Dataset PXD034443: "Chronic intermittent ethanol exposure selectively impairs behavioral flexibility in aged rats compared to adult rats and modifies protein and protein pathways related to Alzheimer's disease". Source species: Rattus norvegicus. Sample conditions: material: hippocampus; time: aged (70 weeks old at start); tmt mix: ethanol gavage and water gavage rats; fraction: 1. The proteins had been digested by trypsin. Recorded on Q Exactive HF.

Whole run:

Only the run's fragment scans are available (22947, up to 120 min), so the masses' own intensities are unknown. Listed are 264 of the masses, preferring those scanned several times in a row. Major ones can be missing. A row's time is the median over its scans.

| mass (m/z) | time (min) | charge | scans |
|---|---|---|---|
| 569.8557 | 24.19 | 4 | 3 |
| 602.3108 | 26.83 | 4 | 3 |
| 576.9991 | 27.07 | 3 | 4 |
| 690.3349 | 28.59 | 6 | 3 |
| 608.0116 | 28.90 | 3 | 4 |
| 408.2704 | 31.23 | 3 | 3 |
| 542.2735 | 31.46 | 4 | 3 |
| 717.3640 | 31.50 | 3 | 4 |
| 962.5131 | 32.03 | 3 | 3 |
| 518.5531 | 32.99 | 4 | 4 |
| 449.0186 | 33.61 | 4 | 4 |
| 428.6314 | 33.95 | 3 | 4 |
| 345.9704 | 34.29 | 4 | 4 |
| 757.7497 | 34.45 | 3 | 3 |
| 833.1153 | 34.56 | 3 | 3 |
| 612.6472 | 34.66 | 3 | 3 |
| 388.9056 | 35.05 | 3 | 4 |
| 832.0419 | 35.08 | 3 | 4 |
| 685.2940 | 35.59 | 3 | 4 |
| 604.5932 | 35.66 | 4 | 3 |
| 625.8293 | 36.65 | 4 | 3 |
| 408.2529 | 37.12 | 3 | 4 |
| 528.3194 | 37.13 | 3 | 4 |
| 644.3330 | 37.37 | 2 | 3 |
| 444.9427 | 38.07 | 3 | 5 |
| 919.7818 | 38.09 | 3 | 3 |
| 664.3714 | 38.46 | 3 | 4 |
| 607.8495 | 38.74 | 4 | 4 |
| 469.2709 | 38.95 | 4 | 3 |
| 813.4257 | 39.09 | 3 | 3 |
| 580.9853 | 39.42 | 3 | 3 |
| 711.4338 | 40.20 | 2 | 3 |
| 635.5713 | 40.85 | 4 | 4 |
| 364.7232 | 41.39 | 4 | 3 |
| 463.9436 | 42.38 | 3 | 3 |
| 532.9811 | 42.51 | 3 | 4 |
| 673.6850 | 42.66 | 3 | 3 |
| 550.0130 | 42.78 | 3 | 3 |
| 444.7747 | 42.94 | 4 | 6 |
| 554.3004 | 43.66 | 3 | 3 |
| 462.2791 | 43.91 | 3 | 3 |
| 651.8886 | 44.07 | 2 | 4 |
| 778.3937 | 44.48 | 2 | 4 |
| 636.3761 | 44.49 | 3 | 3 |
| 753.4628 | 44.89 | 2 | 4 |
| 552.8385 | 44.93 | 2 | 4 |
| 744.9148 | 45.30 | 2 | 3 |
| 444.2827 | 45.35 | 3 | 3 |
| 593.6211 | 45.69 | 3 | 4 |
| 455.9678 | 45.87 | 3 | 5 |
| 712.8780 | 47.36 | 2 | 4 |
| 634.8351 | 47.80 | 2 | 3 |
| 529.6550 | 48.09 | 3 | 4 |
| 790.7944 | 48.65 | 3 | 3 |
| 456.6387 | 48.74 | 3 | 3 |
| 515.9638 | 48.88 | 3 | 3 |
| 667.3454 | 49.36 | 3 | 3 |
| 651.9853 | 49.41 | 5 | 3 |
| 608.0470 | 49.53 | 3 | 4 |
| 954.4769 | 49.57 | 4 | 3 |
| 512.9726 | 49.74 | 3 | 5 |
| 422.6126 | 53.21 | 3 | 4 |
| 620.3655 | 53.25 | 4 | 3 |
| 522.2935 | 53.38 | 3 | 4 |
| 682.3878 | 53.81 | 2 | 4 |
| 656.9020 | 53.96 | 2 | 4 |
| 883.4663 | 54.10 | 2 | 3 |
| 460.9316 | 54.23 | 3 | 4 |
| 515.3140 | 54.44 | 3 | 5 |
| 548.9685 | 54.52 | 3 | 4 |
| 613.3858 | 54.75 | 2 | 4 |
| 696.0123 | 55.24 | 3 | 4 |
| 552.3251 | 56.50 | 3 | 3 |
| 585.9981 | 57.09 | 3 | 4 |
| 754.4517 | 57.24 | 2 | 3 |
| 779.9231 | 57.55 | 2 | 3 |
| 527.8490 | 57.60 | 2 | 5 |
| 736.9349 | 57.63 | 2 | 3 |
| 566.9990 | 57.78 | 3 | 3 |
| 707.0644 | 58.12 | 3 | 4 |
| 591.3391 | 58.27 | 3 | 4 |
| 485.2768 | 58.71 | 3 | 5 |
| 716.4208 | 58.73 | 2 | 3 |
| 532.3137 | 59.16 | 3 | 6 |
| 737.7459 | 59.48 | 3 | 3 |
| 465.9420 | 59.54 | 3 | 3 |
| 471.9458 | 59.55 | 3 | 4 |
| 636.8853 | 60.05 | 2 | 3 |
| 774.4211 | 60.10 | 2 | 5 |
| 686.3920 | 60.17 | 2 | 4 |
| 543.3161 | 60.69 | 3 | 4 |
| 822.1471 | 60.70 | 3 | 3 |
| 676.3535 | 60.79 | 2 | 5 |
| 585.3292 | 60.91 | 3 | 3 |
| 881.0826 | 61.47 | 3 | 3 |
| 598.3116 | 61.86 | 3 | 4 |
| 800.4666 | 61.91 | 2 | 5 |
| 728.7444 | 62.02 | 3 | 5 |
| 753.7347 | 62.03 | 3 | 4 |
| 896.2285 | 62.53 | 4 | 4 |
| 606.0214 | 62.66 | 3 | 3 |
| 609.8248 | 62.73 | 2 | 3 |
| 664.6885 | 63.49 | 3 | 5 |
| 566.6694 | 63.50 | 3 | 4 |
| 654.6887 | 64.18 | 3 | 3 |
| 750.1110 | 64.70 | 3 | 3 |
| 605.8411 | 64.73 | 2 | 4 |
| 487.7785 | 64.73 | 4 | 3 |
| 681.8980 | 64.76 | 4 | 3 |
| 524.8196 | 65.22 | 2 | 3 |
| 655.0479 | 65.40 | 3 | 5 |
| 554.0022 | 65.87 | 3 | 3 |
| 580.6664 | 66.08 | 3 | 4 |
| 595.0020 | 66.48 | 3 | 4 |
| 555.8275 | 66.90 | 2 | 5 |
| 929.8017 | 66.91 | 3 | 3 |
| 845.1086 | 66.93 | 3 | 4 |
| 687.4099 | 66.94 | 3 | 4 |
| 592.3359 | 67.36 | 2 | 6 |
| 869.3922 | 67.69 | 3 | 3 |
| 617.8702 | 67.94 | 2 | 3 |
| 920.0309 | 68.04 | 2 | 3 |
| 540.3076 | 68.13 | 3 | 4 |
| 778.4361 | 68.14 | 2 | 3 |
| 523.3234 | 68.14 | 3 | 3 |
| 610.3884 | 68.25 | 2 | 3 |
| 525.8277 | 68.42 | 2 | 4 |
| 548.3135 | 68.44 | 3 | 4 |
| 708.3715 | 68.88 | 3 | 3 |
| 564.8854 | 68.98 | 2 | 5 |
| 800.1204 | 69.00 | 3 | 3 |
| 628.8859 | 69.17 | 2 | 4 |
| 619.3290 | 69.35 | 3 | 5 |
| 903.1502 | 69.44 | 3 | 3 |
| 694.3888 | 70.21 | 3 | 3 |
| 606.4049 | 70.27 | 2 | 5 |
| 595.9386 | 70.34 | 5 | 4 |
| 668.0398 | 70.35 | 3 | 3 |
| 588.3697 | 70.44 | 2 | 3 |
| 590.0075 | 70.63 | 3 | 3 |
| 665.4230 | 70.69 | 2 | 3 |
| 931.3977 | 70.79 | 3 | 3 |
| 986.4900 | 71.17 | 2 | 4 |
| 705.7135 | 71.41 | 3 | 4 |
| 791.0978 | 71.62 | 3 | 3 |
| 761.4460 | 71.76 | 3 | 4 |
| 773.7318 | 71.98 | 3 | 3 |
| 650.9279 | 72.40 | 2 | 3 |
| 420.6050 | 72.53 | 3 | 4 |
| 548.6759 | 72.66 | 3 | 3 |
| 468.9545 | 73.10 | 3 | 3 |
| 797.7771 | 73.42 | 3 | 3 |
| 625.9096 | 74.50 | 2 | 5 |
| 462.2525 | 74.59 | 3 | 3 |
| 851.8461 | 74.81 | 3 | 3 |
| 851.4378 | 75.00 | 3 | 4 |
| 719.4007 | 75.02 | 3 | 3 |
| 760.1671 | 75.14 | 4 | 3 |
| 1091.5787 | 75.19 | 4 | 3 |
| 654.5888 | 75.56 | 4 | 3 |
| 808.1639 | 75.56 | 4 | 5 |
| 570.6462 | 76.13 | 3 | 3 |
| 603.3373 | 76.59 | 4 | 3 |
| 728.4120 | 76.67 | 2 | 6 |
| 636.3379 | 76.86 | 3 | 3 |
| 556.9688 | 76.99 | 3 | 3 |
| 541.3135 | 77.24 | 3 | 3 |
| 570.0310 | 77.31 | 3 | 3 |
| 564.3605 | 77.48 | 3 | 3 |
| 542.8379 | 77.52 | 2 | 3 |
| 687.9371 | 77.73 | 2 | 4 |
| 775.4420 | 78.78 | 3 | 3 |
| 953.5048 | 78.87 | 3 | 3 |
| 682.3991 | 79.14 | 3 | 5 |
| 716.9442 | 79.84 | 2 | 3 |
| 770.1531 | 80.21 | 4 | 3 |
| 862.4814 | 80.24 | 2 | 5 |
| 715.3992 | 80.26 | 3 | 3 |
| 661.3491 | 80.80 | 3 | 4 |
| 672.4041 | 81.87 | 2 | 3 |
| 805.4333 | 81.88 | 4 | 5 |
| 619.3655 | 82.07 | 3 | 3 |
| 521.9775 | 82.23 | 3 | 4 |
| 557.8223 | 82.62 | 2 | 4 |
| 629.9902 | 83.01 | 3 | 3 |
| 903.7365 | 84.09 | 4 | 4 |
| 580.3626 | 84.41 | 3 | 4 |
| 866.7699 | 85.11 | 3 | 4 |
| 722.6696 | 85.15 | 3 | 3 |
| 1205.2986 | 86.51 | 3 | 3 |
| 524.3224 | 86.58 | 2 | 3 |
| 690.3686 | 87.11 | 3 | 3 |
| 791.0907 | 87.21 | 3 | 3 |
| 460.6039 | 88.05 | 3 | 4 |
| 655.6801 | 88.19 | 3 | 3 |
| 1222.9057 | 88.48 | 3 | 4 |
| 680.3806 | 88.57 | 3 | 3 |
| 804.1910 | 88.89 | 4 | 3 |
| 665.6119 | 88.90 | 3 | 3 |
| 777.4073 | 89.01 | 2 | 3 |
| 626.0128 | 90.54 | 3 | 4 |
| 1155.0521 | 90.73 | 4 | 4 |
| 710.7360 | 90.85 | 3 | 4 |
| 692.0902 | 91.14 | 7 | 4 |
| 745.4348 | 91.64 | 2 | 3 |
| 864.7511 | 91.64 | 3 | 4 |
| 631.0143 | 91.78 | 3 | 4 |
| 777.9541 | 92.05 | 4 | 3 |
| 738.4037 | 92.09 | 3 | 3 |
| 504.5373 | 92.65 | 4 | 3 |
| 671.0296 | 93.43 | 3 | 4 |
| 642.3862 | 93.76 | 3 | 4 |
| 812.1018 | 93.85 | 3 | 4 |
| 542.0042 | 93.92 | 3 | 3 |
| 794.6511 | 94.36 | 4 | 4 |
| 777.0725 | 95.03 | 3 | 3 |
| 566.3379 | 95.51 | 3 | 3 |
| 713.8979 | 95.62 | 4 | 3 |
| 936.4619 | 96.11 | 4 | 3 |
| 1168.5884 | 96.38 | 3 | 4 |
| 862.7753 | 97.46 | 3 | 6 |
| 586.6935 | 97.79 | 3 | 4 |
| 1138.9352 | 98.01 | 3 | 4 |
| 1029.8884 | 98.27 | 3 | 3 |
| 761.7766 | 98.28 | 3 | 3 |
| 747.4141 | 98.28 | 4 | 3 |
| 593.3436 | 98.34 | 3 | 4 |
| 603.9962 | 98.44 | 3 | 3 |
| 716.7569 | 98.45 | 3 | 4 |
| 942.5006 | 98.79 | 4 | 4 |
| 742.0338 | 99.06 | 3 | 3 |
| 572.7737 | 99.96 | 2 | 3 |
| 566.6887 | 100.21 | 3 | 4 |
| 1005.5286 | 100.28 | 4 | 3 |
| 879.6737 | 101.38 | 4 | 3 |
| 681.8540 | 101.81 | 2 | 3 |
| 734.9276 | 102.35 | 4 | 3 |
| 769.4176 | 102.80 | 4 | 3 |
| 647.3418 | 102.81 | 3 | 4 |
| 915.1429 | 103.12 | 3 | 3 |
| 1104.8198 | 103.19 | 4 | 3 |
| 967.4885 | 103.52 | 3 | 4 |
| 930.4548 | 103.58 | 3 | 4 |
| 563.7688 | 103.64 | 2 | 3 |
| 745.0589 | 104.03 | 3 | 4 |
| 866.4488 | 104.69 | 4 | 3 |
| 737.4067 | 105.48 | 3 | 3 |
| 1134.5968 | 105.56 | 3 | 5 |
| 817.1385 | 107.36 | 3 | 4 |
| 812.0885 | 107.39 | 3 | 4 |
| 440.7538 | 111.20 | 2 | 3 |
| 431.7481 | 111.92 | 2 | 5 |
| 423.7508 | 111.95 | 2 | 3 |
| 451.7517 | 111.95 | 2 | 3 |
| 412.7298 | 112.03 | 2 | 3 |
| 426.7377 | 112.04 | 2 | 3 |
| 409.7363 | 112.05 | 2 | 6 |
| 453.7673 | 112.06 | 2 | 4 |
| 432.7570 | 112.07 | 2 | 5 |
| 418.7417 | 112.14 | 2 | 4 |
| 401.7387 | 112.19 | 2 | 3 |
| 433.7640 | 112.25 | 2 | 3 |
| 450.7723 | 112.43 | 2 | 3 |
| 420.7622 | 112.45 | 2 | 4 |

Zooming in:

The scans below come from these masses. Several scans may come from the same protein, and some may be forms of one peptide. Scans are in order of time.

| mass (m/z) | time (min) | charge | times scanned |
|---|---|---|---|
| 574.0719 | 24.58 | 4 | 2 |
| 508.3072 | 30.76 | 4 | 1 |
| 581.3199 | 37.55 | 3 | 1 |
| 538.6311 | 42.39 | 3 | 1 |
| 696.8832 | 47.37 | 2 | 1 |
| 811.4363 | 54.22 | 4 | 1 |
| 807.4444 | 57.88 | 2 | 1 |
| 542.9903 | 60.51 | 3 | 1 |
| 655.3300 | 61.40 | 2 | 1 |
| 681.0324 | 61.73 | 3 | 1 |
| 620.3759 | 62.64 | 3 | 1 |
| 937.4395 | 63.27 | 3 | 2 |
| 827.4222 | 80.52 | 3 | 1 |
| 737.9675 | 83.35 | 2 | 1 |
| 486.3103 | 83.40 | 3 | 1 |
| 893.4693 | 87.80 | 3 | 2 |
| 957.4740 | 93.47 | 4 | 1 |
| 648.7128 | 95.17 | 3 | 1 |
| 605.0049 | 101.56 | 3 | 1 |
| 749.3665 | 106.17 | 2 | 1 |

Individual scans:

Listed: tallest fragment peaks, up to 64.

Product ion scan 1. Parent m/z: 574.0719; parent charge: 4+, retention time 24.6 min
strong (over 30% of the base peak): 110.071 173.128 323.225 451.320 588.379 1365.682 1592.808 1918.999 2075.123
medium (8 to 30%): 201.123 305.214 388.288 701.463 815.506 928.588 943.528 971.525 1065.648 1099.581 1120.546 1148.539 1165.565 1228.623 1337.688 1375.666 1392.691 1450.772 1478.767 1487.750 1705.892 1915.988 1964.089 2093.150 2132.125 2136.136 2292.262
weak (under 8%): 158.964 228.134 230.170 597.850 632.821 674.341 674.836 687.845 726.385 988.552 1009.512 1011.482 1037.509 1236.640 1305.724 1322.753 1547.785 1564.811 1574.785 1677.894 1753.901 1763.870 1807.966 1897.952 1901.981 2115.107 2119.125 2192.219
Top hit: [TMTpro]-TVQGSGHQEHINIHK[TMTpro] (0.99)
Protein: Src substrate cortactin (Cttn, Q66HL2)
Fragment ions:
| m/z | ion |
|---|---|
| 588.379 | y2 |
| 110.071 | imm H |
| 1592.808 | b12 |
| 451.320 | y1 |
| 1365.682 | b10 |
| 1337.688 | a10 |
| 815.506 | y4 |
| 1228.623 | b9 |
| 928.588 | y5 |
| 305.214 | intact tag |
| 701.463 | y3 |
| 1065.648 | y6 |
| 971.525 | b7 |
| 1705.892 | b13 |
| 1478.767 | b11 |
| 1450.772 | a11 |
| 1099.581 | b8 |
| 943.528 | a7 |
| 1677.894 | a13 |
| 1564.811 | a12 |
| 597.850 | y7^2 |
| 1305.724 | y8-NH3 |
| 1322.753 | y8 |
| 674.836 | b10-NH3^2 |
| 674.341 | b10-H2O^2 |
| 228.134 | internal-VQ |

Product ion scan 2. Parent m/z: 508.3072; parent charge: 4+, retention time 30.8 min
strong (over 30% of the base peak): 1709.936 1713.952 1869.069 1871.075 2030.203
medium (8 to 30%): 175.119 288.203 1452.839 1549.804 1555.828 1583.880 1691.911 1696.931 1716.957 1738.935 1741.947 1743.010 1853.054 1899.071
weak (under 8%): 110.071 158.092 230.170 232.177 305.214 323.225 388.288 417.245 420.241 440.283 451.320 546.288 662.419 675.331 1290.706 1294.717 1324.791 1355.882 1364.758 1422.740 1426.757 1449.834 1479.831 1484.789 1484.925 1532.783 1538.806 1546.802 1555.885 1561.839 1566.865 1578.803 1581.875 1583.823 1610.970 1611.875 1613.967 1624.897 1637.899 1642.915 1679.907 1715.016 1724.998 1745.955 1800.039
Top hit: [TMTpro]-DK[TMTpro]AK[TMTpro]EEELR (0.90)
Protein: KH domain-containing, RNA-binding, signal transduction-associated protein 1 (Khdrbs1, Q91V33) (or a close relative)
Fragment ions:
| m/z | ion |
|---|---|
| 2030.203 | precursor |
| 288.203 | y2 |
| 1743.010 | b7 |
| 175.119 | y1 |
| 420.241 | b1 |
| 1613.967 | b6 |
| 546.288 | y4 |
| 1610.970 | y8 |
| 1484.925 | b5 |
| 417.245 | y3 |
| 1715.016 | a7 |
| 305.214 | intact tag |
| 1355.882 | b4 |
| 158.092 | y1-NH3 |
| 1724.998 | b7-H2O |
| 675.331 | y5 |

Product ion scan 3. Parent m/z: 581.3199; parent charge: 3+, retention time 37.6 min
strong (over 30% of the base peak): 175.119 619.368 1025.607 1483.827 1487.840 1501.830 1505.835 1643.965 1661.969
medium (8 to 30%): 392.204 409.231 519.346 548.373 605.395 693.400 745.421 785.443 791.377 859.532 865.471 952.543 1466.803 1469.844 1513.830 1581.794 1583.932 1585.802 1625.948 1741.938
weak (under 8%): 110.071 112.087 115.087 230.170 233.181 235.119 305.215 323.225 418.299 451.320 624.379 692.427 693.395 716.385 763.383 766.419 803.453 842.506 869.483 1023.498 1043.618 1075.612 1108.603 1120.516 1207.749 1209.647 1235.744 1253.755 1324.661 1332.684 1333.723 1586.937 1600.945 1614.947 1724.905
Top hit: [TMTpro]-LTPSRPS[Phospho]PLPHR (0.99)
Protein: KH domain-containing, RNA-binding, signal transduction-associated protein 1 (Khdrbs1, Q91V33)
Fragment ions:
| m/z | ion |
|---|---|
| 1025.607 | b7-H3PO4 |
| 619.368 | y5 |
| 175.119 | y1 |
| 1741.938 | precursor |
| 785.443 | y7-H3PO4 |
| 409.231 | y3 |
| 859.532 | b5 |
| 519.346 | b2 |
| 1469.844 | b11-H3PO4 |
| 392.204 | y3-NH3 |
| 1235.744 | b9-H3PO4 |
| 418.299 | b1 |
| 1324.661 | y11 |
| 110.071 | imm H |
| 305.215 | intact tag |
| 112.087 | imm R-NH3 |
| 842.506 | b5-NH3 |
| 1333.723 | b9 |

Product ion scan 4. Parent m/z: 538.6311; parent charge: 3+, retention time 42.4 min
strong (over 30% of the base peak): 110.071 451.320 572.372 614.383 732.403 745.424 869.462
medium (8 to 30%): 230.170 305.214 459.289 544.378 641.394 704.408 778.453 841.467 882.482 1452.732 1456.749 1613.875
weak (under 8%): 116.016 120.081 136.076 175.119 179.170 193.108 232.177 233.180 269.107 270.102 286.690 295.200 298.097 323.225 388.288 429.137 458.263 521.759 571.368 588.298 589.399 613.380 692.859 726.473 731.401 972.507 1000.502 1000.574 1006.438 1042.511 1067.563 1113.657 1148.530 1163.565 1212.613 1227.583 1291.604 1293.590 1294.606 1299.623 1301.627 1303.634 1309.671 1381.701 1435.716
Top hit: [TMTpro]-PGLC[Carbamidomethyl]HMYK[TMTpro] (0.90)
Fragment ions:
| m/z | ion |
|---|---|
| 110.071 | imm H |
| 732.403 | b4 |
| 614.383 | y2 |
| 572.372 | b3 |
| 869.462 | b5 |
| 745.424 | y3 |
| 451.320 | y1 |
| 459.289 | b2 |
| 704.408 | a4 |
| 841.467 | a5 |
| 882.482 | y4 |
| 544.378 | a3 |
| 305.214 | intact tag |
| 1613.875 | precursor |
| 1000.502 | b6 |
| 972.507 | a6 |
| 298.097 | internal-C[Carbamidomethyl]H |
| 270.102 | internal-C[Carbamidomethyl]H-CO |
| 1042.511 | y5 |
| 269.107 | internal-HM |
| 1163.565 | b7 |
| 136.076 | imm Y |
| 429.137 | internal-C[Carbamidomethyl]HM |
| 1212.613 | y7 |
| 521.759 | y5^2 |

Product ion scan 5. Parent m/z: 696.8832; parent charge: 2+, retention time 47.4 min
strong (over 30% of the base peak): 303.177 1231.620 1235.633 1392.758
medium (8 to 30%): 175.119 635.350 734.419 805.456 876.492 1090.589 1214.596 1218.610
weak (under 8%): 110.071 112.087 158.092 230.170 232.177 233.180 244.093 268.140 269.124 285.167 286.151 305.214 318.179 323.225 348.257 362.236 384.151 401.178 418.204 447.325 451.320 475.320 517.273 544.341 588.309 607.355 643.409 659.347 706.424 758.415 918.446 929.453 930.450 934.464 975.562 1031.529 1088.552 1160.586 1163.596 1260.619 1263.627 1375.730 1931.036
Top hit: [TMTpro]-GIC[Carbamidomethyl]VAAVDQR (0.99)
Protein: Nidogen 1 (Nid1, F1LM84)
Fragment ions:
| m/z | ion |
|---|---|
| 1392.758 | precursor |
| 303.177 | y2 |
| 1090.589 | b8 |
| 805.456 | b5 |
| 876.492 | b6 |
| 734.419 | b4 |
| 175.119 | y1 |
| 635.350 | b3 |
| 918.446 | y8 |
| 286.151 | y2-NH3 |
| 362.236 | b1 |
| 475.320 | b2 |
| 975.562 | b7 |
| 305.214 | intact tag |
| 659.347 | y6 |
| 401.178 | y3-NH3 |
| 285.167 | y2-H2O |
| 758.415 | y7 |
| 706.424 | a4 |
| 1031.529 | y9 |
| 447.325 | a2 |
| 418.204 | y3 |
| 588.309 | y5 |
| 158.092 | y1-NH3 |
| 607.355 | a3 |
| 112.087 | imm R-NH3 |
| 517.273 | y4 |

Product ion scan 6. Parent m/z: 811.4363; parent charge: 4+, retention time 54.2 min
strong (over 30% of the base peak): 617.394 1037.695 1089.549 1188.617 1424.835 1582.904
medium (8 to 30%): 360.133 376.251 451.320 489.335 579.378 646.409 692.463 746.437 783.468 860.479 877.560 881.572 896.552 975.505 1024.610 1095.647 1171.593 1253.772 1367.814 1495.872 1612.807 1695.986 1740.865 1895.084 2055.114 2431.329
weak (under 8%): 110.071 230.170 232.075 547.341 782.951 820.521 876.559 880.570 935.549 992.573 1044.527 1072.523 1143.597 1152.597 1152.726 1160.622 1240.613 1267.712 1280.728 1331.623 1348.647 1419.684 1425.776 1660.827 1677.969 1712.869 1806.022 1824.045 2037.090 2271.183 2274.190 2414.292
Top hit: [TMTpro]-ALQENDNVC[Carbamidomethyl]AQLSAGNTDPGK[TMTpro]K[TMTpro] (0.99)
Protein: CCR4-NOT transcription complex subunit 10 (Cnot10, Q5XIA4)
Fragment ions:
| m/z | ion |
|---|---|
| 1037.695 | y4 |
| 1188.617 | b8 |
| 1582.904 | y10 |
| 1089.549 | b7 |
| 1424.835 | y8 |
| 617.394 | b3 |
| 1495.872 | y9 |
| 1695.986 | y11 |
| 975.505 | b6 |
| 746.437 | b4 |
| 489.335 | b2 |
| 451.320 | y1 |
| 360.133 | internal-C[Carbamidomethyl]AQ |
| 2055.114 | y14 |
| 376.251 | b1 |
| 860.479 | b5 |
| 1895.084 | y13 |
| 1171.593 | b8-NH3 |
| 1253.772 | y6 |
| 1367.814 | y7 |
| 1824.045 | y12 |
| 1072.523 | b7-NH3 |
| 1806.022 | y12-H2O |
| 1152.726 | y5 |
| 1660.827 | b12 |
| 1419.684 | b10 |
| 1348.647 | b9 |
| 1160.622 | a8 |
| 1331.623 | b9-NH3 |
| 232.075 | internal-C[Carbamidomethyl]A |
| 2037.090 | y14-H2O |
| 1677.969 | y11-H2O |
| 782.951 | y10-H2O^2 |

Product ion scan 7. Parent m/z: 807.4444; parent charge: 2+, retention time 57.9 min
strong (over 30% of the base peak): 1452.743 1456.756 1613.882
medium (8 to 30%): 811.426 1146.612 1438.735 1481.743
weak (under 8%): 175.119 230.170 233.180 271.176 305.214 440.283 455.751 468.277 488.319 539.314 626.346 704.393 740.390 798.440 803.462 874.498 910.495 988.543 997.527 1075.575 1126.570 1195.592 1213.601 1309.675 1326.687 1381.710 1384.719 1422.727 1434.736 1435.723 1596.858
Top hit: [TMTpro]-YASNAVSESLIR (0.99)
Protein: Aspartyl aminopeptidase (Dnpep, A6JW17)
Fragment ions:
| m/z | ion |
|---|---|
| 1613.882 | precursor |
| 1146.612 | y11 |
| 811.426 | b5 |
| 175.119 | y1 |
| 488.319 | y4 |
| 468.277 | b1 |
| 1075.575 | y10 |
| 910.495 | b6 |
| 440.283 | a1 |
| 740.390 | b4 |
| 798.440 | precursor-H2O^2 |
| 874.498 | y8 |
| 539.314 | b2 |
| 305.214 | intact tag |
| 704.393 | y6 |
| 988.543 | y9 |
| 1126.570 | b8 |
| 1213.601 | b9 |
| 271.176 | y2-NH3 |
| 626.346 | b3 |
| 803.462 | y7 |
| 997.527 | b7 |
| 1195.592 | b9-H2O |
| 1326.687 | b10 |

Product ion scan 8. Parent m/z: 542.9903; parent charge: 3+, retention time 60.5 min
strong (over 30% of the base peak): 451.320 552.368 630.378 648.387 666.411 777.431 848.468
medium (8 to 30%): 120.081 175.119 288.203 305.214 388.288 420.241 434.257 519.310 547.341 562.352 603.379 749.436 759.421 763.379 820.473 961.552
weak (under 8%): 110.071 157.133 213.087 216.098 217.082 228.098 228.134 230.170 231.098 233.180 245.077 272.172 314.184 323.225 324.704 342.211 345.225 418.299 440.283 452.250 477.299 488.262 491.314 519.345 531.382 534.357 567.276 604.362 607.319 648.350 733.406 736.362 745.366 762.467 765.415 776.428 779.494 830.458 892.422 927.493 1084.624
Top hit: [TMTpro]-ELTEALNTK[TMTpro] (0.99)
Protein: Frataxin, mitochondrial (Fxn, D3ZYW7)
Fragment ions:
| m/z | ion |
|---|---|
| 777.431 | b4 |
| 848.468 | b5 |
| 648.387 | b3 |
| 630.378 | b3-H2O |
| 451.320 | y1 |
| 666.411 | y3 |
| 552.368 | y2 |
| 547.341 | b2 |
| 434.257 | b1 |
| 759.421 | b4-H2O |
| 305.214 | intact tag |
| 749.436 | a4 |
| 820.473 | a5 |
| 961.552 | b6 |
| 324.704 | y3-H2O^2 |
| 213.087 | internal-TE-H2O |
| 762.467 | y4-NH3 |
| 534.357 | y2-H2O |
| 779.494 | y4 |
| 228.134 | internal-LN |
| 216.098 | internal-NT |
| 830.458 | b5-H2O |
| 231.098 | internal-TE |
| 519.345 | a2 |

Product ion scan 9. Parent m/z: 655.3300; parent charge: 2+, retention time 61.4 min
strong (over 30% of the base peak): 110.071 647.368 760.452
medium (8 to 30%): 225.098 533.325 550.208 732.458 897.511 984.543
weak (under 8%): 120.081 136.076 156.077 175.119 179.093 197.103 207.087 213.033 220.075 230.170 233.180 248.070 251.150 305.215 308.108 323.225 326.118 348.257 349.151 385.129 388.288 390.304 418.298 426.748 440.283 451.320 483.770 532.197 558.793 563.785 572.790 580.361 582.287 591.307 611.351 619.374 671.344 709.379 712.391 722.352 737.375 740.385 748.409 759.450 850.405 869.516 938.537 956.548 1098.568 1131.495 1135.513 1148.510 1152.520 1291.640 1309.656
Top hit: [TMTpro]-LDNLHSC[Carbamidomethyl]F (0.99)
Protein: Aspartyl aminopeptidase (Dnpep, A6JW17)
Fragment ions:
| m/z | ion |
|---|---|
| 110.071 | imm H |
| 760.452 | b4 |
| 647.368 | b3 |
| 732.458 | a4 |
| 533.325 | b2 |
| 897.511 | b5 |
| 225.098 | internal-HS |
| 984.543 | b6 |
| 550.208 | y4 |
| 248.070 | internal-SC[Carbamidomethyl] |
| 869.516 | a5 |
| 532.197 | y4-H2O |
| 418.298 | b1 |
| 305.215 | intact tag |
| 619.374 | a3 |
| 483.770 | b6-H2O^2 |
| 326.118 | y2 |
| 120.081 | imm F |
| 1309.656 | precursor |
| 956.548 | a6 |
| 220.075 | internal-SC[Carbamidomethyl]-CO |
| 251.150 | internal-LH |
| 390.304 | a1 |
| 385.129 | internal-HSC[Carbamidomethyl] |
| 308.108 | y2-H2O |
| 563.785 | b7-H2O^2 |
| 197.103 | internal-HS-CO |
| 207.087 | internal-HS-H2O |
| 572.790 | b7^2 |

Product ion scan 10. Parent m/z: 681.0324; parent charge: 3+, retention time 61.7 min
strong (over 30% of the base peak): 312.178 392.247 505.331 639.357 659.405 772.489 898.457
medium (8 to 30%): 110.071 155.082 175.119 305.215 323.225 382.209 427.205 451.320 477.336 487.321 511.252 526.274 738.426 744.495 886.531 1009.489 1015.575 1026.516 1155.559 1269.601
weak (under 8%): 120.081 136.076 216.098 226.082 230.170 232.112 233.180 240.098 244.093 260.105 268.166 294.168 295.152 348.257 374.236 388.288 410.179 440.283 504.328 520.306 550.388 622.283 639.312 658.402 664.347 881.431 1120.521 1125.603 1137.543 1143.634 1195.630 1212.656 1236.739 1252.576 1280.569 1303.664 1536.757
Top hit: [TMTpro]-SIPGLNEQC[Carbamidomethyl]VLVDHR (0.99)
Protein: Short transient receptor potential channel 4 (Trpc4, O35119)
Fragment ions:
| m/z | ion |
|---|---|
| 312.178 | y2 |
| 505.331 | b2 |
| 659.405 | b4 |
| 898.457 | y7 |
| 772.489 | b5 |
| 639.357 | y5 |
| 392.247 | b1 |
| 738.426 | y6 |
| 1015.575 | b7 |
| 175.119 | y1 |
| 1026.516 | y8 |
| 886.531 | b6 |
| 477.336 | a2 |
| 526.274 | y4 |
| 744.495 | a5 |
| 1009.489 | y8-NH3 |
| 487.321 | b2-H2O |
| 511.252 | internal-PGLNE |
| 382.209 | internal-PGLN |
| 110.071 | imm H |
| 427.205 | y3 |
| 1155.559 | y9 |
| 1269.601 | y10 |
| 305.215 | intact tag |
| 155.082 | internal-PG |
| 244.093 | internal-NE |
| 1137.543 | y9-H2O |
| 1303.664 | b9 |
| 881.431 | y7-NH3 |
| 639.312 | internal-PGLNEQ |
| 294.168 | y2-H2O |
| 232.112 | internal-C[Carbamidomethyl]V-CO |
| 226.082 | internal-NE-H2O |
| 1536.757 | y13 |
| 1143.634 | b8 |
| 295.152 | y2-NH3 |
| 268.166 | internal-IPG |
| 260.105 | internal-C[Carbamidomethyl]V |
| 216.098 | internal-NE-CO |
| 410.179 | y3-NH3 |
| 1252.576 | y10-NH3 |

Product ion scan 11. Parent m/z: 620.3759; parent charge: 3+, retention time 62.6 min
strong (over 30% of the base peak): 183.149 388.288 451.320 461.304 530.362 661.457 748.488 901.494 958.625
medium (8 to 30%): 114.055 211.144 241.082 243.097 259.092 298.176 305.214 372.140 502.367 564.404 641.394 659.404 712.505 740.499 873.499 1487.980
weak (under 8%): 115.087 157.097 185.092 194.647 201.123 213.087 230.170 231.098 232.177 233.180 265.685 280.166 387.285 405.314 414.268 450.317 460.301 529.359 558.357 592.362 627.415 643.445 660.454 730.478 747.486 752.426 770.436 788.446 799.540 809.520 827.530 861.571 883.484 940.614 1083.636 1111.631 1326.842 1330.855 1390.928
Top hit: [Acetyl]-AEEPK[TMTpro]PISPLK[TMTpro] (0.99)
Protein: Mitochondrial carnitine/acylcarnitine carrier protein (Slc25a20, P97521)
Fragment ions:
| m/z | ion |
|---|---|
| 661.457 | y3 |
| 748.488 | y4 |
| 530.362 | internal-PK[TMTpro] |
| 451.320 | y1 |
| 183.149 | internal-PI-CO |
| 958.625 | y6 |
| 901.494 | b5 |
| 243.097 | b2 |
| 114.055 | b1 |
| 305.214 | intact tag |
| 564.404 | y2 |
| 259.092 | internal-EE |
| 502.367 | internal-PK[TMTpro]-CO |
| 298.176 | internal-PIS |
| 641.394 | internal-EPK[TMTpro]-H2O |
| 211.144 | internal-PI |
| 1487.980 | y8 |
| 241.082 | internal-EE-H2O |
| 740.499 | internal-PK[TMTpro]PI |
| 659.404 | internal-EPK[TMTpro] |
| 873.499 | a5 |
| 372.140 | b3 |
| 730.478 | y4-H2O |
| 827.530 | internal-PK[TMTpro]PIS |
| 861.571 | y5 |
| 157.097 | internal-SP-CO |
| 185.092 | internal-SP |
| 280.166 | internal-PIS-H2O |
| 1390.928 | y7 |
| 627.415 | internal-PK[TMTpro]P |
| 940.614 | y6-H2O |
| 231.098 | internal-EE-CO |
| 788.446 | internal-EEPK[TMTpro] |
| 883.484 | b5-H2O |
| 643.445 | y3-H2O |
| 201.123 | internal-IS |
| 1111.631 | b7 |
| 1083.636 | a7 |

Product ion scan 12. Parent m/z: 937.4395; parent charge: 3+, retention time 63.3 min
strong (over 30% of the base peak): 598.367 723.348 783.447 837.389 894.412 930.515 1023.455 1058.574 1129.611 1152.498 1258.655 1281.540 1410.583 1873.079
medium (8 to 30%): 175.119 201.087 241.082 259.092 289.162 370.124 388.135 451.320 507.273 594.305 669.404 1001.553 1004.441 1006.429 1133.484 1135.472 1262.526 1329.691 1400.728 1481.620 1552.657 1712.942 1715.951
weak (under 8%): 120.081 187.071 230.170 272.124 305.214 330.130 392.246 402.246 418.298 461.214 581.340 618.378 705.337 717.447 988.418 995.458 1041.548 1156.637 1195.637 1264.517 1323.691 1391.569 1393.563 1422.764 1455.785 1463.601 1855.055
Top hit: [TMTpro]-SDSENGEEEEAAEAGAFNAPVINR (0.99)
Protein: cAMP-dependent protein kinase type II-beta regulatory subunit (Prkar2b, P12369)
Fragment ions:
| m/z | ion |
|---|---|
| 1058.574 | y10 |
| 1023.455 | b7 |
| 1152.498 | b8 |
| 1129.611 | y11 |
| 598.367 | y5 |
| 930.515 | y8 |
| 1281.540 | b9 |
| 783.447 | y7 |
| 1410.583 | b10 |
| 723.348 | b4 |
| 894.412 | b6 |
| 837.389 | b5 |
| 1258.655 | y12 |
| 259.092 | internal-EE |
| 1001.553 | y9 |
| 1481.620 | b11 |
| 1329.691 | y13 |
| 669.404 | y6 |
| 1006.429 | b7-NH3 |
| 241.082 | internal-EE-H2O |
| 1400.728 | y14 |
| 289.162 | y2 |
| 201.087 | internal-EA |
| 507.273 | b2 |
| 594.305 | b3 |
| 1135.472 | b8-NH3 |
| 1552.657 | b12 |
| 175.119 | y1 |
| 388.135 | internal-EEE |
| 370.124 | internal-EEE-H2O |
| 402.246 | y3 |
| 1463.601 | b11-H2O |
| 581.340 | y5-NH3 |
| 1041.548 | y10-NH3 |
| 272.124 | internal-EAA |
| 187.071 | internal-GE |
| 1264.517 | b9-NH3 |
| 705.337 | b4-H2O |
| 120.081 | imm F |
| 330.130 | internal-EEA |
| 1393.563 | b10-NH3 |
| 392.246 | b1 |
| 995.458 | a7 |
| 305.214 | intact tag |

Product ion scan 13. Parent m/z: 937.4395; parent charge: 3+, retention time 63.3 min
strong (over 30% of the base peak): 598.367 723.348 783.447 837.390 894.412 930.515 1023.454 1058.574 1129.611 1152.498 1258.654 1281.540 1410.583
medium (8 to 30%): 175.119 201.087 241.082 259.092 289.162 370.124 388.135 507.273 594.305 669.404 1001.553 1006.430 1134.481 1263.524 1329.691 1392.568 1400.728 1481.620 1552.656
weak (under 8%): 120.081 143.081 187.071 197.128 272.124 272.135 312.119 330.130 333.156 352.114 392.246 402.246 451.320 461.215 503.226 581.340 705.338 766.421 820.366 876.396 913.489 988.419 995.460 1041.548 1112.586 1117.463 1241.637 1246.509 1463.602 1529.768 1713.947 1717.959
Same precursor as scan 12 and at about the same time. Recurring here: that scan's y7, y8, y9, y10, y11, y12, y13 and y14.
Top hit: [TMTpro]-SDSENGEEEEAAEAGAFNAPVINR (0.99)
Protein: cAMP-dependent protein kinase type II-beta regulatory subunit (Prkar2b, P12369)
Fragment ions:
| m/z | ion |
|---|---|
| 1058.574 | y10 |
| 1023.454 | b7 |
| 1152.498 | b8 |
| 1129.611 | y11 |
| 930.515 | y8 |
| 598.367 | y5 |
| 723.348 | b4 |
| 837.390 | b5 |
| 1281.540 | b9 |
| 894.412 | b6 |
| 1410.583 | b10 |
| 783.447 | y7 |
| 1258.654 | y12 |
| 259.092 | internal-EE |
| 1001.553 | y9 |
| 1481.620 | b11 |
| 1329.691 | y13 |
| 669.404 | y6 |
| 1006.430 | b7-NH3 |
| 1134.481 | b8-H2O |
| 1263.524 | b9-H2O |
| 1392.568 | b10-H2O |
| 594.305 | b3 |
| 241.082 | internal-EE-H2O |
| 507.273 | b2 |
| 1400.728 | y14 |
| 289.162 | y2 |
| 1552.656 | b12 |
| 201.087 | internal-EA |
| 370.124 | internal-EEE-H2O |
| 175.119 | y1 |
| 388.135 | internal-EEE |
| 705.338 | b4-H2O |
| 1463.602 | b11-H2O |
| 581.340 | y5-NH3 |
| 402.246 | y3 |
| 995.460 | a7 |
| 1041.548 | y10-NH3 |
| 1241.637 | y12-NH3 |
| 272.124 | internal-EAA |
| 187.071 | internal-GE |
| 766.421 | y7-NH3 |
| 330.130 | internal-EEA |
| 120.081 | imm F |
| 1112.586 | y11-NH3 |
| 392.246 | b1 |
| 876.396 | b6-H2O |
| 272.135 | y2-NH3 |
| 143.081 | internal-AA |
| 312.119 | internal-EEA-H2O |
| 820.366 | b5-NH3 |
| 197.128 | internal-PV |
| 1529.768 | y15 |
| 913.489 | y8-NH3 |
| 333.156 | internal-AFN |

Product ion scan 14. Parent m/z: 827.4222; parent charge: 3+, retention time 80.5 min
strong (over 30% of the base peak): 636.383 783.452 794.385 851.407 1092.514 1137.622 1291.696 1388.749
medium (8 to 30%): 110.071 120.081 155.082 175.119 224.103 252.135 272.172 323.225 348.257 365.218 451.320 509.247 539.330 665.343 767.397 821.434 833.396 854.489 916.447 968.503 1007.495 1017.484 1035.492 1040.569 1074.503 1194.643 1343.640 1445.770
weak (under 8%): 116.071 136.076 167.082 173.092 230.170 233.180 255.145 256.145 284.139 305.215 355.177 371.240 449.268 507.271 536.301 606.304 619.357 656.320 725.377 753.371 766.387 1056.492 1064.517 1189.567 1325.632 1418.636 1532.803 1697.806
Top hit: [TMTpro]-GSSEEGPSGPPGPWAFPPAVPR (0.99)
Protein: Phosphatidylinositol 4,5-bisphosphate 5-phosphatase A (Inpp5j, Q9JMC1)
Fragment ions:
| m/z | ion |
|---|---|
| 636.383 | y6 |
| 1388.749 | y13 |
| 1291.696 | y12 |
| 851.407 | b6 |
| 1092.514 | b9 |
| 1137.622 | y10 |
| 794.385 | b5 |
| 783.452 | y7 |
| 1074.503 | b9-H2O |
| 854.489 | y8 |
| 1194.643 | y11 |
| 539.330 | y5 |
| 272.172 | y2 |
| 665.343 | b4 |
| 1035.492 | b8 |
| 120.081 | imm F |
| 1017.484 | b8-H2O |
| 252.135 | internal-GPP |
| 833.396 | b6-H2O |
| 155.082 | internal-GP |
| 175.119 | y1 |
| 1343.640 | b12 |
| 365.218 | internal-PPAV |
| 1445.770 | y14 |
| 1007.495 | y20-H2O^2 |
| 1040.569 | y9 |
| 509.247 | internal-PGPWA |
| 619.357 | y6-NH3 |
| 305.215 | intact tag |
| 1325.632 | b12-H2O |
| 256.145 | internal-PW-CO |
| 355.177 | internal-PWA |
| 284.139 | internal-PW |
| 536.301 | b3 |
| 1064.517 | a9 |
| 449.268 | b2 |
| 606.304 | internal-PPGPWA |
| 371.240 | y3 |
| 1697.806 | b15 |
| 766.387 | a5 |
| 255.145 | y2-NH3 |
| 1532.803 | y15 |
| 656.320 | internal-PGPWAF |
| 1189.567 | b10 |

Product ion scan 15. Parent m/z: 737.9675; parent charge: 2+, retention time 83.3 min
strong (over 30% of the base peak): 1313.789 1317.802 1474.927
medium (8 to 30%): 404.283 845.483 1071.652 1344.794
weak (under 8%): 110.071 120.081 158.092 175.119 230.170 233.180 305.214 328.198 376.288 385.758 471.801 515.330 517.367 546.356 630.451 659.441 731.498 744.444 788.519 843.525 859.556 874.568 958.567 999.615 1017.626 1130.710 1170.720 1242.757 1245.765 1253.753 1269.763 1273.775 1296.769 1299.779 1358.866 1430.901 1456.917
Top hit: [TMTpro]-VLITGATGLLGR (0.99)
Protein: Methionine adenosyltransferase 2 subunit beta (Mat2b, Q5U2R0)
Fragment ions:
| m/z | ion |
|---|---|
| 1474.927 | precursor |
| 1071.652 | y11 |
| 404.283 | b1 |
| 845.483 | y9 |
| 958.567 | y10 |
| 517.367 | b2 |
| 376.288 | a1 |
| 630.451 | b3 |
| 1017.626 | b8 |
| 175.119 | y1 |
| 305.214 | intact tag |
| 999.615 | b8-H2O |
| 1130.710 | b9 |
| 731.498 | b4 |
| 859.556 | b6 |
| 788.519 | b5 |
| 515.330 | y5 |
| 328.198 | y3-NH3 |
| 158.092 | y1-NH3 |

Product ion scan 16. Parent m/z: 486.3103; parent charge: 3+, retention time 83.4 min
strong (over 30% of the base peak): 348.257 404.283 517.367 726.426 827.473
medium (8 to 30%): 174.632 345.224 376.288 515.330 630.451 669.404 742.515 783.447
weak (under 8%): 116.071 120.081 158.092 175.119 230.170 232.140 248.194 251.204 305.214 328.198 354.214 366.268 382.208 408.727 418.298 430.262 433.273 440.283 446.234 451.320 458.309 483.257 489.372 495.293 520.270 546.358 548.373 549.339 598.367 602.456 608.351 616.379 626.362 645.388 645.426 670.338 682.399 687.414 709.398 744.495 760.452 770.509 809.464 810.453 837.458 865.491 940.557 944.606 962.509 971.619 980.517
Top hit: not identified

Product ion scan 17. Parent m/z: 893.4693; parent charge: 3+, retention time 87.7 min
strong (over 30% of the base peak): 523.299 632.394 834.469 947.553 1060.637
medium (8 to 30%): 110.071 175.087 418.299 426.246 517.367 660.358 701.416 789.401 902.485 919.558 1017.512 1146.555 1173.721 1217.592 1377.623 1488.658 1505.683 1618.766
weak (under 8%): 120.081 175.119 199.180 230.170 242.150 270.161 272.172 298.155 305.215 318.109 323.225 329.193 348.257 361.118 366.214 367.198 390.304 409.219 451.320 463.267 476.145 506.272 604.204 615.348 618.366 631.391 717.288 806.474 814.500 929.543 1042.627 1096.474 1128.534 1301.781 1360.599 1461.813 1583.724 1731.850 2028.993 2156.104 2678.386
Top hit: [TMTpro]-LVDW[Oxidation]IILQC[Carbamidomethyl]AEDIEHPPPGR (0.90)
Protein: Transgelin-3 (Tagln3, P37805)
Fragment ions:
| m/z | ion |
|---|---|
| 523.299 | y5 |
| 947.553 | b5 |
| 834.469 | b4 |
| 632.394 | b3 |
| 1060.637 | b6 |
| 110.071 | imm H |
| 1377.623 | y12 |
| 426.246 | y4 |
| 660.358 | y6 |
| 1173.721 | b7 |
| 1217.592 | y11 |
| 1618.766 | y14 |
| 902.485 | y8 |
| 1505.683 | y13 |
| 517.367 | b2 |
| 418.299 | b1 |
| 1146.555 | y10 |
| 1017.512 | y9 |
| 919.558 | a5 |
| 1488.658 | y13-NH3 |
| 789.401 | y7 |
| 506.272 | y5-NH3 |
| 1731.850 | y15 |
| 329.193 | y3 |
| 1301.781 | b8 |
| 175.119 | y1 |
| 476.145 | internal-C[Carbamidomethyl]AED |
| 1461.813 | b9 |
| 305.215 | intact tag |
| 2678.386 | precursor |
| 929.543 | b5-H2O |
| 242.150 | internal-LQ |
| 1360.599 | y12-NH3 |
| 409.219 | y4-NH3 |
| 318.109 | internal-DW[Oxidation] |
| 2156.104 | b15 |
| 1042.627 | b6-H2O |
| 2028.993 | y17-H2O |
| 390.304 | a1 |
| 806.474 | a4 |
| 1128.534 | y10-H2O |
| 361.118 | internal-C[Carbamidomethyl]AE |

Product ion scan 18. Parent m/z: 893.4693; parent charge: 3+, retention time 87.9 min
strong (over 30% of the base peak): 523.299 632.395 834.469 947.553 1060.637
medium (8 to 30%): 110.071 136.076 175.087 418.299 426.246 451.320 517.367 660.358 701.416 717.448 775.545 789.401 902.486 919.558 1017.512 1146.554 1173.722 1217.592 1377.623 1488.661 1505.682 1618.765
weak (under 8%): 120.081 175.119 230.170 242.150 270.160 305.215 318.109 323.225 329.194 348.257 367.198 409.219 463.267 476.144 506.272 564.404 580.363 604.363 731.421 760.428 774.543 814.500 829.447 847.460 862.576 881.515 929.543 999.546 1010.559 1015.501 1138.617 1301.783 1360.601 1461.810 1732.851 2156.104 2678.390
Same precursor as scan 17 and at about the same time. Recurring here: scan 17's y7, y8, y9, y10, y11, y12, y13 and y14.
Top hit: [TMTpro]-LVDW[Oxidation]IILQC[Carbamidomethyl]AEDIEHPPPGR (0.90)
Protein: Transgelin-3 (Tagln3, P37805)
Fragment ions:
| m/z | ion |
|---|---|
| 523.299 | y5 |
| 834.469 | b4 |
| 947.553 | b5 |
| 632.395 | b3 |
| 1060.637 | b6 |
| 110.071 | imm H |
| 660.358 | y6 |
| 1377.623 | y12 |
| 426.246 | y4 |
| 1618.765 | y14 |
| 1173.722 | b7 |
| 902.486 | y8 |
| 1217.592 | y11 |
| 1505.682 | y13 |
| 1488.661 | y13-NH3 |
| 517.367 | b2 |
| 418.299 | b1 |
| 1017.512 | y9 |
| 1146.554 | y10 |
| 919.558 | a5 |
| 789.401 | y7 |
| 506.272 | y5-NH3 |
| 329.194 | y3 |
| 1301.783 | b8 |
| 175.119 | y1 |
| 305.215 | intact tag |
| 476.144 | internal-C[Carbamidomethyl]AED |
| 929.543 | b5-H2O |
| 409.219 | y4-NH3 |
| 1360.601 | y12-NH3 |
| 2678.390 | precursor |
| 2156.104 | b15 |
| 318.109 | internal-DW[Oxidation] |
| 242.150 | internal-LQ |
| 1461.810 | b9 |
| 1015.501 | y17-NH3^2 |

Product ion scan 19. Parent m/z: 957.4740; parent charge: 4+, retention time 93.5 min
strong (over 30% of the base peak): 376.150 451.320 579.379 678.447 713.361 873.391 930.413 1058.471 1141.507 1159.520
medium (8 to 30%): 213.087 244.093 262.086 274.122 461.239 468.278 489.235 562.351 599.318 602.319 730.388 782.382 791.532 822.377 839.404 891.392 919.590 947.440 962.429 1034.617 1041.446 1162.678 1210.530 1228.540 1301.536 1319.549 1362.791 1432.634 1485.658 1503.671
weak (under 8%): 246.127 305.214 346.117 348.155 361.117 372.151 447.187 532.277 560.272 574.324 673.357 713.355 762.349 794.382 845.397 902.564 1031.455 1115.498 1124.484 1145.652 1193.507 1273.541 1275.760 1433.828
Top hit: [TMTpro]-YMNC[Carbamidomethyl]GQTC[Carbamidomethyl]IAPDYILC[Carbamidomethyl]EASLQDQIVQK[TMTpro] (0.99)
Protein: Aldehyde dehydrogenase family 3 member A2 (Aldh3a2, A0A8I6AF13)
Fragment ions:
| m/z | ion |
|---|---|
| 678.447 | y3 |
| 579.379 | y2 |
| 1159.520 | b7 |
| 451.320 | y1 |
| 1141.507 | b7-H2O |
| 1058.471 | b6 |
| 873.391 | b4 |
| 713.361 | b3 |
| 376.150 | internal-PDY |
| 930.413 | b5 |
| 599.318 | b2 |
| 791.532 | y4 |
| 1503.671 | b10 |
| 562.351 | y2-NH3 |
| 489.235 | internal-PDYI |
| 1034.617 | y6 |
| 468.278 | b1 |
| 213.087 | internal-PD |
| 1319.549 | b8 |
| 1162.678 | y7 |
| 1432.634 | b9 |
| 602.319 | internal-PDYIL |
| 1301.536 | b8-H2O |
| 919.590 | y5 |
| 1485.658 | b10-H2O |
| 1362.791 | y9 |
| 274.122 | internal-C[Carbamidomethyl]I |
| 1041.446 | b6-NH3 |
| 244.093 | internal-QD |
| 262.086 | internal-TC[Carbamidomethyl] |
| 361.117 | internal-C[Carbamidomethyl]EA |
| 762.349 | internal-PDYILC[Carbamidomethyl] |
| 1275.760 | y8 |
| 246.127 | internal-C[Carbamidomethyl]I-CO |
| 902.564 | y5-NH3 |
| 346.117 | internal-C[Carbamidomethyl]GQ |
| 305.214 | intact tag |
| 845.397 | a4 |
| 1433.828 | y10 |
| 447.187 | internal-APDY |
| 372.151 | internal-QDQ |
| 1145.652 | y7-NH3 |

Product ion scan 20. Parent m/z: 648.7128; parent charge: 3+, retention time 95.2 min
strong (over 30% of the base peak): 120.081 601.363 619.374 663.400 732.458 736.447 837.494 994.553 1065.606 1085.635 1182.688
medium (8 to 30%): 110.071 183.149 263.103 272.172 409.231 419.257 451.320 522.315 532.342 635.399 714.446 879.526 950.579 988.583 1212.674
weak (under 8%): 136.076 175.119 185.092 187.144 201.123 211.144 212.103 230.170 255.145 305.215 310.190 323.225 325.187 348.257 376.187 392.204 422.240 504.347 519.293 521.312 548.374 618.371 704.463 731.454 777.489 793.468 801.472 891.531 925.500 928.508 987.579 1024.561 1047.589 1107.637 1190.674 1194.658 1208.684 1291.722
Top hit: [TMTpro]-NLSLFDLTTLIHPR (0.99)
Protein: Short transient receptor potential channel 4 (Trpc4, O35119)
Fragment ions:
| m/z | ion |
|---|---|
| 120.081 | imm F |
| 837.494 | y7 |
| 994.553 | b6 |
| 732.458 | b4 |
| 619.374 | b3 |
| 736.447 | y6 |
| 601.363 | b3-H2O |
| 1065.606 | y9 |
| 522.315 | y4 |
| 272.172 | y2 |
| 635.399 | y5 |
| 950.579 | y8 |
| 532.342 | b2 |
| 409.231 | y3 |
| 714.446 | b4-H2O |
| 419.257 | b1 |
| 1212.674 | y10 |
| 110.071 | imm H |
| 263.103 | internal-FD |
| 879.526 | b5 |
| 175.119 | y1 |
| 704.463 | a4 |
| 1107.637 | b7 |
| 376.187 | internal-LFD |
| 305.215 | intact tag |
| 201.123 | internal-LS |
| 1291.722 | b9-H2O |
| 255.145 | y2-NH3 |
| 1047.589 | y9-H2O |
| 392.204 | y3-NH3 |
| 1190.674 | b8-H2O |
| 618.371 | y5-NH3 |
| 1208.684 | b8 |
| 504.347 | a2 |
| 1194.658 | y10-H2O |

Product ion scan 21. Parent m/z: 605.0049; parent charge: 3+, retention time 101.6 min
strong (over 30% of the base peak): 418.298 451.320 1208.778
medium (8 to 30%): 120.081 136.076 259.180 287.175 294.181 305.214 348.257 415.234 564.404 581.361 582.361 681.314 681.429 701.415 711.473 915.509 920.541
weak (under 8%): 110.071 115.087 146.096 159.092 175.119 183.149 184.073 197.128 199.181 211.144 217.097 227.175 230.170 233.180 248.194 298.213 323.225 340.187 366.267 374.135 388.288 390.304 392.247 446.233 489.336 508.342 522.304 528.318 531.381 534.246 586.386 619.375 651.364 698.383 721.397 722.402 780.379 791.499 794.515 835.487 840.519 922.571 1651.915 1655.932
Top hit: [TMTpro]-LYPLEIVFGMNGR (0.99)
Protein: Ribosomal RNA-processing protein 40 (Exosc3, D3ZT51)
Fragment ions:
| m/z | ion |
|---|---|
| 418.298 | b1 |
| 120.081 | imm F |
| 136.076 | imm Y |
| 581.361 | b2 |
| 305.214 | intact tag |
| 681.314 | y6 |
| 920.541 | b5 |
| 390.304 | a1 |
| 175.119 | y1 |
| 534.246 | y5 |
| 780.379 | y7 |
| 791.499 | b4 |
| 340.187 | internal-PLE |

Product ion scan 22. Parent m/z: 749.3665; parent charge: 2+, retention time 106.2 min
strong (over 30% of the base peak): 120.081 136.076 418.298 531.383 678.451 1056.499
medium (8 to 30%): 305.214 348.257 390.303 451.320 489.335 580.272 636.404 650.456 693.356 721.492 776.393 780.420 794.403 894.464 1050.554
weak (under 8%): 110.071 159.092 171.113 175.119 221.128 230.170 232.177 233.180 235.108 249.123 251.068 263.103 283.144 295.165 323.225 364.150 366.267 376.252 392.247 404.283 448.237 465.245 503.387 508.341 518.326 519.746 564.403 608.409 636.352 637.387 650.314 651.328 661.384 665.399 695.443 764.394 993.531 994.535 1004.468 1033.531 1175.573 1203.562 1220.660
Top hit: [TMTpro]-C[Carbamidomethyl]DLTFDFYL (0.98)
Protein: Sulfotransferase 4A1 (Sult4a1, P63047)
Fragment ions:
| m/z | ion |
|---|---|
| 120.081 | imm F |
| 136.076 | imm Y |
| 1056.499 | b6 |
| 794.403 | b4 |
| 693.356 | b3 |
| 580.272 | b2 |
| 305.214 | intact tag |
| 776.393 | b4-H2O |
| 295.165 | y2 |
| 1203.562 | b7 |
| 364.150 | internal-TFD |
| 1175.573 | a7 |
| 465.245 | b1 |

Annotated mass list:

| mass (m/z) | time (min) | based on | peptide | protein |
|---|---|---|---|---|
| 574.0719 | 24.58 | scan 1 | [TMTpro]-TVQGSGHQEHINIHK[TMTpro] | Cttn |
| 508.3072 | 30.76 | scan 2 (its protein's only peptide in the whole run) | [TMTpro]-DK[TMTpro]AK[TMTpro]EEELR | Khdrbs1 (or a close relative) (rests on one peptide) |
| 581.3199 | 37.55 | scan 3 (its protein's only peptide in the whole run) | [TMTpro]-LTPSRPS[Phospho]PLPHR | Khdrbs1 (rests on one peptide) |
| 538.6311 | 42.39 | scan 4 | [TMTpro]-PGLC[Carbamidomethyl]HMYK[TMTpro] | - |
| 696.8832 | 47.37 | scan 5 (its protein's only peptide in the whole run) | [TMTpro]-GIC[Carbamidomethyl]VAAVDQR | Nid1 (rests on one peptide) |
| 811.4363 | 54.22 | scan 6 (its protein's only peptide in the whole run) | [TMTpro]-ALQENDNVC[Carbamidomethyl]AQLSAGNTDPGK[TMTpro]K[TMTpro] | Cnot10 (rests on one peptide) |
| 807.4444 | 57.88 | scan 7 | [TMTpro]-YASNAVSESLIR | Dnpep |
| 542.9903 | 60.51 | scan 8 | [TMTpro]-ELTEALNTK[TMTpro] | Fxn |
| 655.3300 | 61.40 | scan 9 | [TMTpro]-LDNLHSC[Carbamidomethyl]F | Dnpep |
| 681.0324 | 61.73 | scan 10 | [TMTpro]-SIPGLNEQC[Carbamidomethyl]VLVDHR | Trpc4 |
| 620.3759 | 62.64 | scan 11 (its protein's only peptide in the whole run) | [Acetyl]-AEEPK[TMTpro]PISPLK[TMTpro] | Slc25a20 (rests on one peptide) |
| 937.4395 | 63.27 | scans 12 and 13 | [TMTpro]-SDSENGEEEEAAEAGAFNAPVINR | Prkar2b |
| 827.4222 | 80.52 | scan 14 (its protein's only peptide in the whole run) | [TMTpro]-GSSEEGPSGPPGPWAFPPAVPR | Inpp5j (rests on one peptide) |
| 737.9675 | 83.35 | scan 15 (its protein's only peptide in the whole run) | [TMTpro]-VLITGATGLLGR | Mat2b (rests on one peptide) |
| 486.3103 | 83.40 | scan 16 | unknown | - |
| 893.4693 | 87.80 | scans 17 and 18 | [TMTpro]-LVDW[Oxidation]IILQC[Carbamidomethyl]AEDIEHPPPGR | Tagln3 |
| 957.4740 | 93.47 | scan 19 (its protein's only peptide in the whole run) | [TMTpro]-YMNC[Carbamidomethyl]GQTC[Carbamidomethyl]IAPDYILC[Carbamidomethyl]EASLQDQIVQK[TMTpro] | Aldh3a2 (rests on one peptide) |
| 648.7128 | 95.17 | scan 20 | [TMTpro]-NLSLFDLTTLIHPR | Trpc4 |
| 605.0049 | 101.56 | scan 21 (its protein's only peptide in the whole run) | [TMTpro]-LYPLEIVFGMNGR | Exosc3 (rests on one peptide) |
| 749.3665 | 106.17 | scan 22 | [TMTpro]-C[Carbamidomethyl]DLTFDFYL | Sult4a1 |

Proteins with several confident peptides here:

- Scans 2 and 3: 2 peptides of KH domain-containing, RNA-binding, signal transduction-associated protein 1 (Khdrbs1, Q91V33). These scans cover residues 32-43 and 205-213 of its 443 residues. 1 of the peptides could also come from a close relative.
- Scans 7 and 9: 2 peptides of Aspartyl aminopeptidase (Dnpep, A6JW17). These scans cover residues 268-275 and 386-397 of its 480 residues.
- Scans 10 and 20: 2 peptides of Short transient receptor potential channel 4 (Trpc4, O35119). These scans cover residues 792-805 and 897-911 of its 977 residues.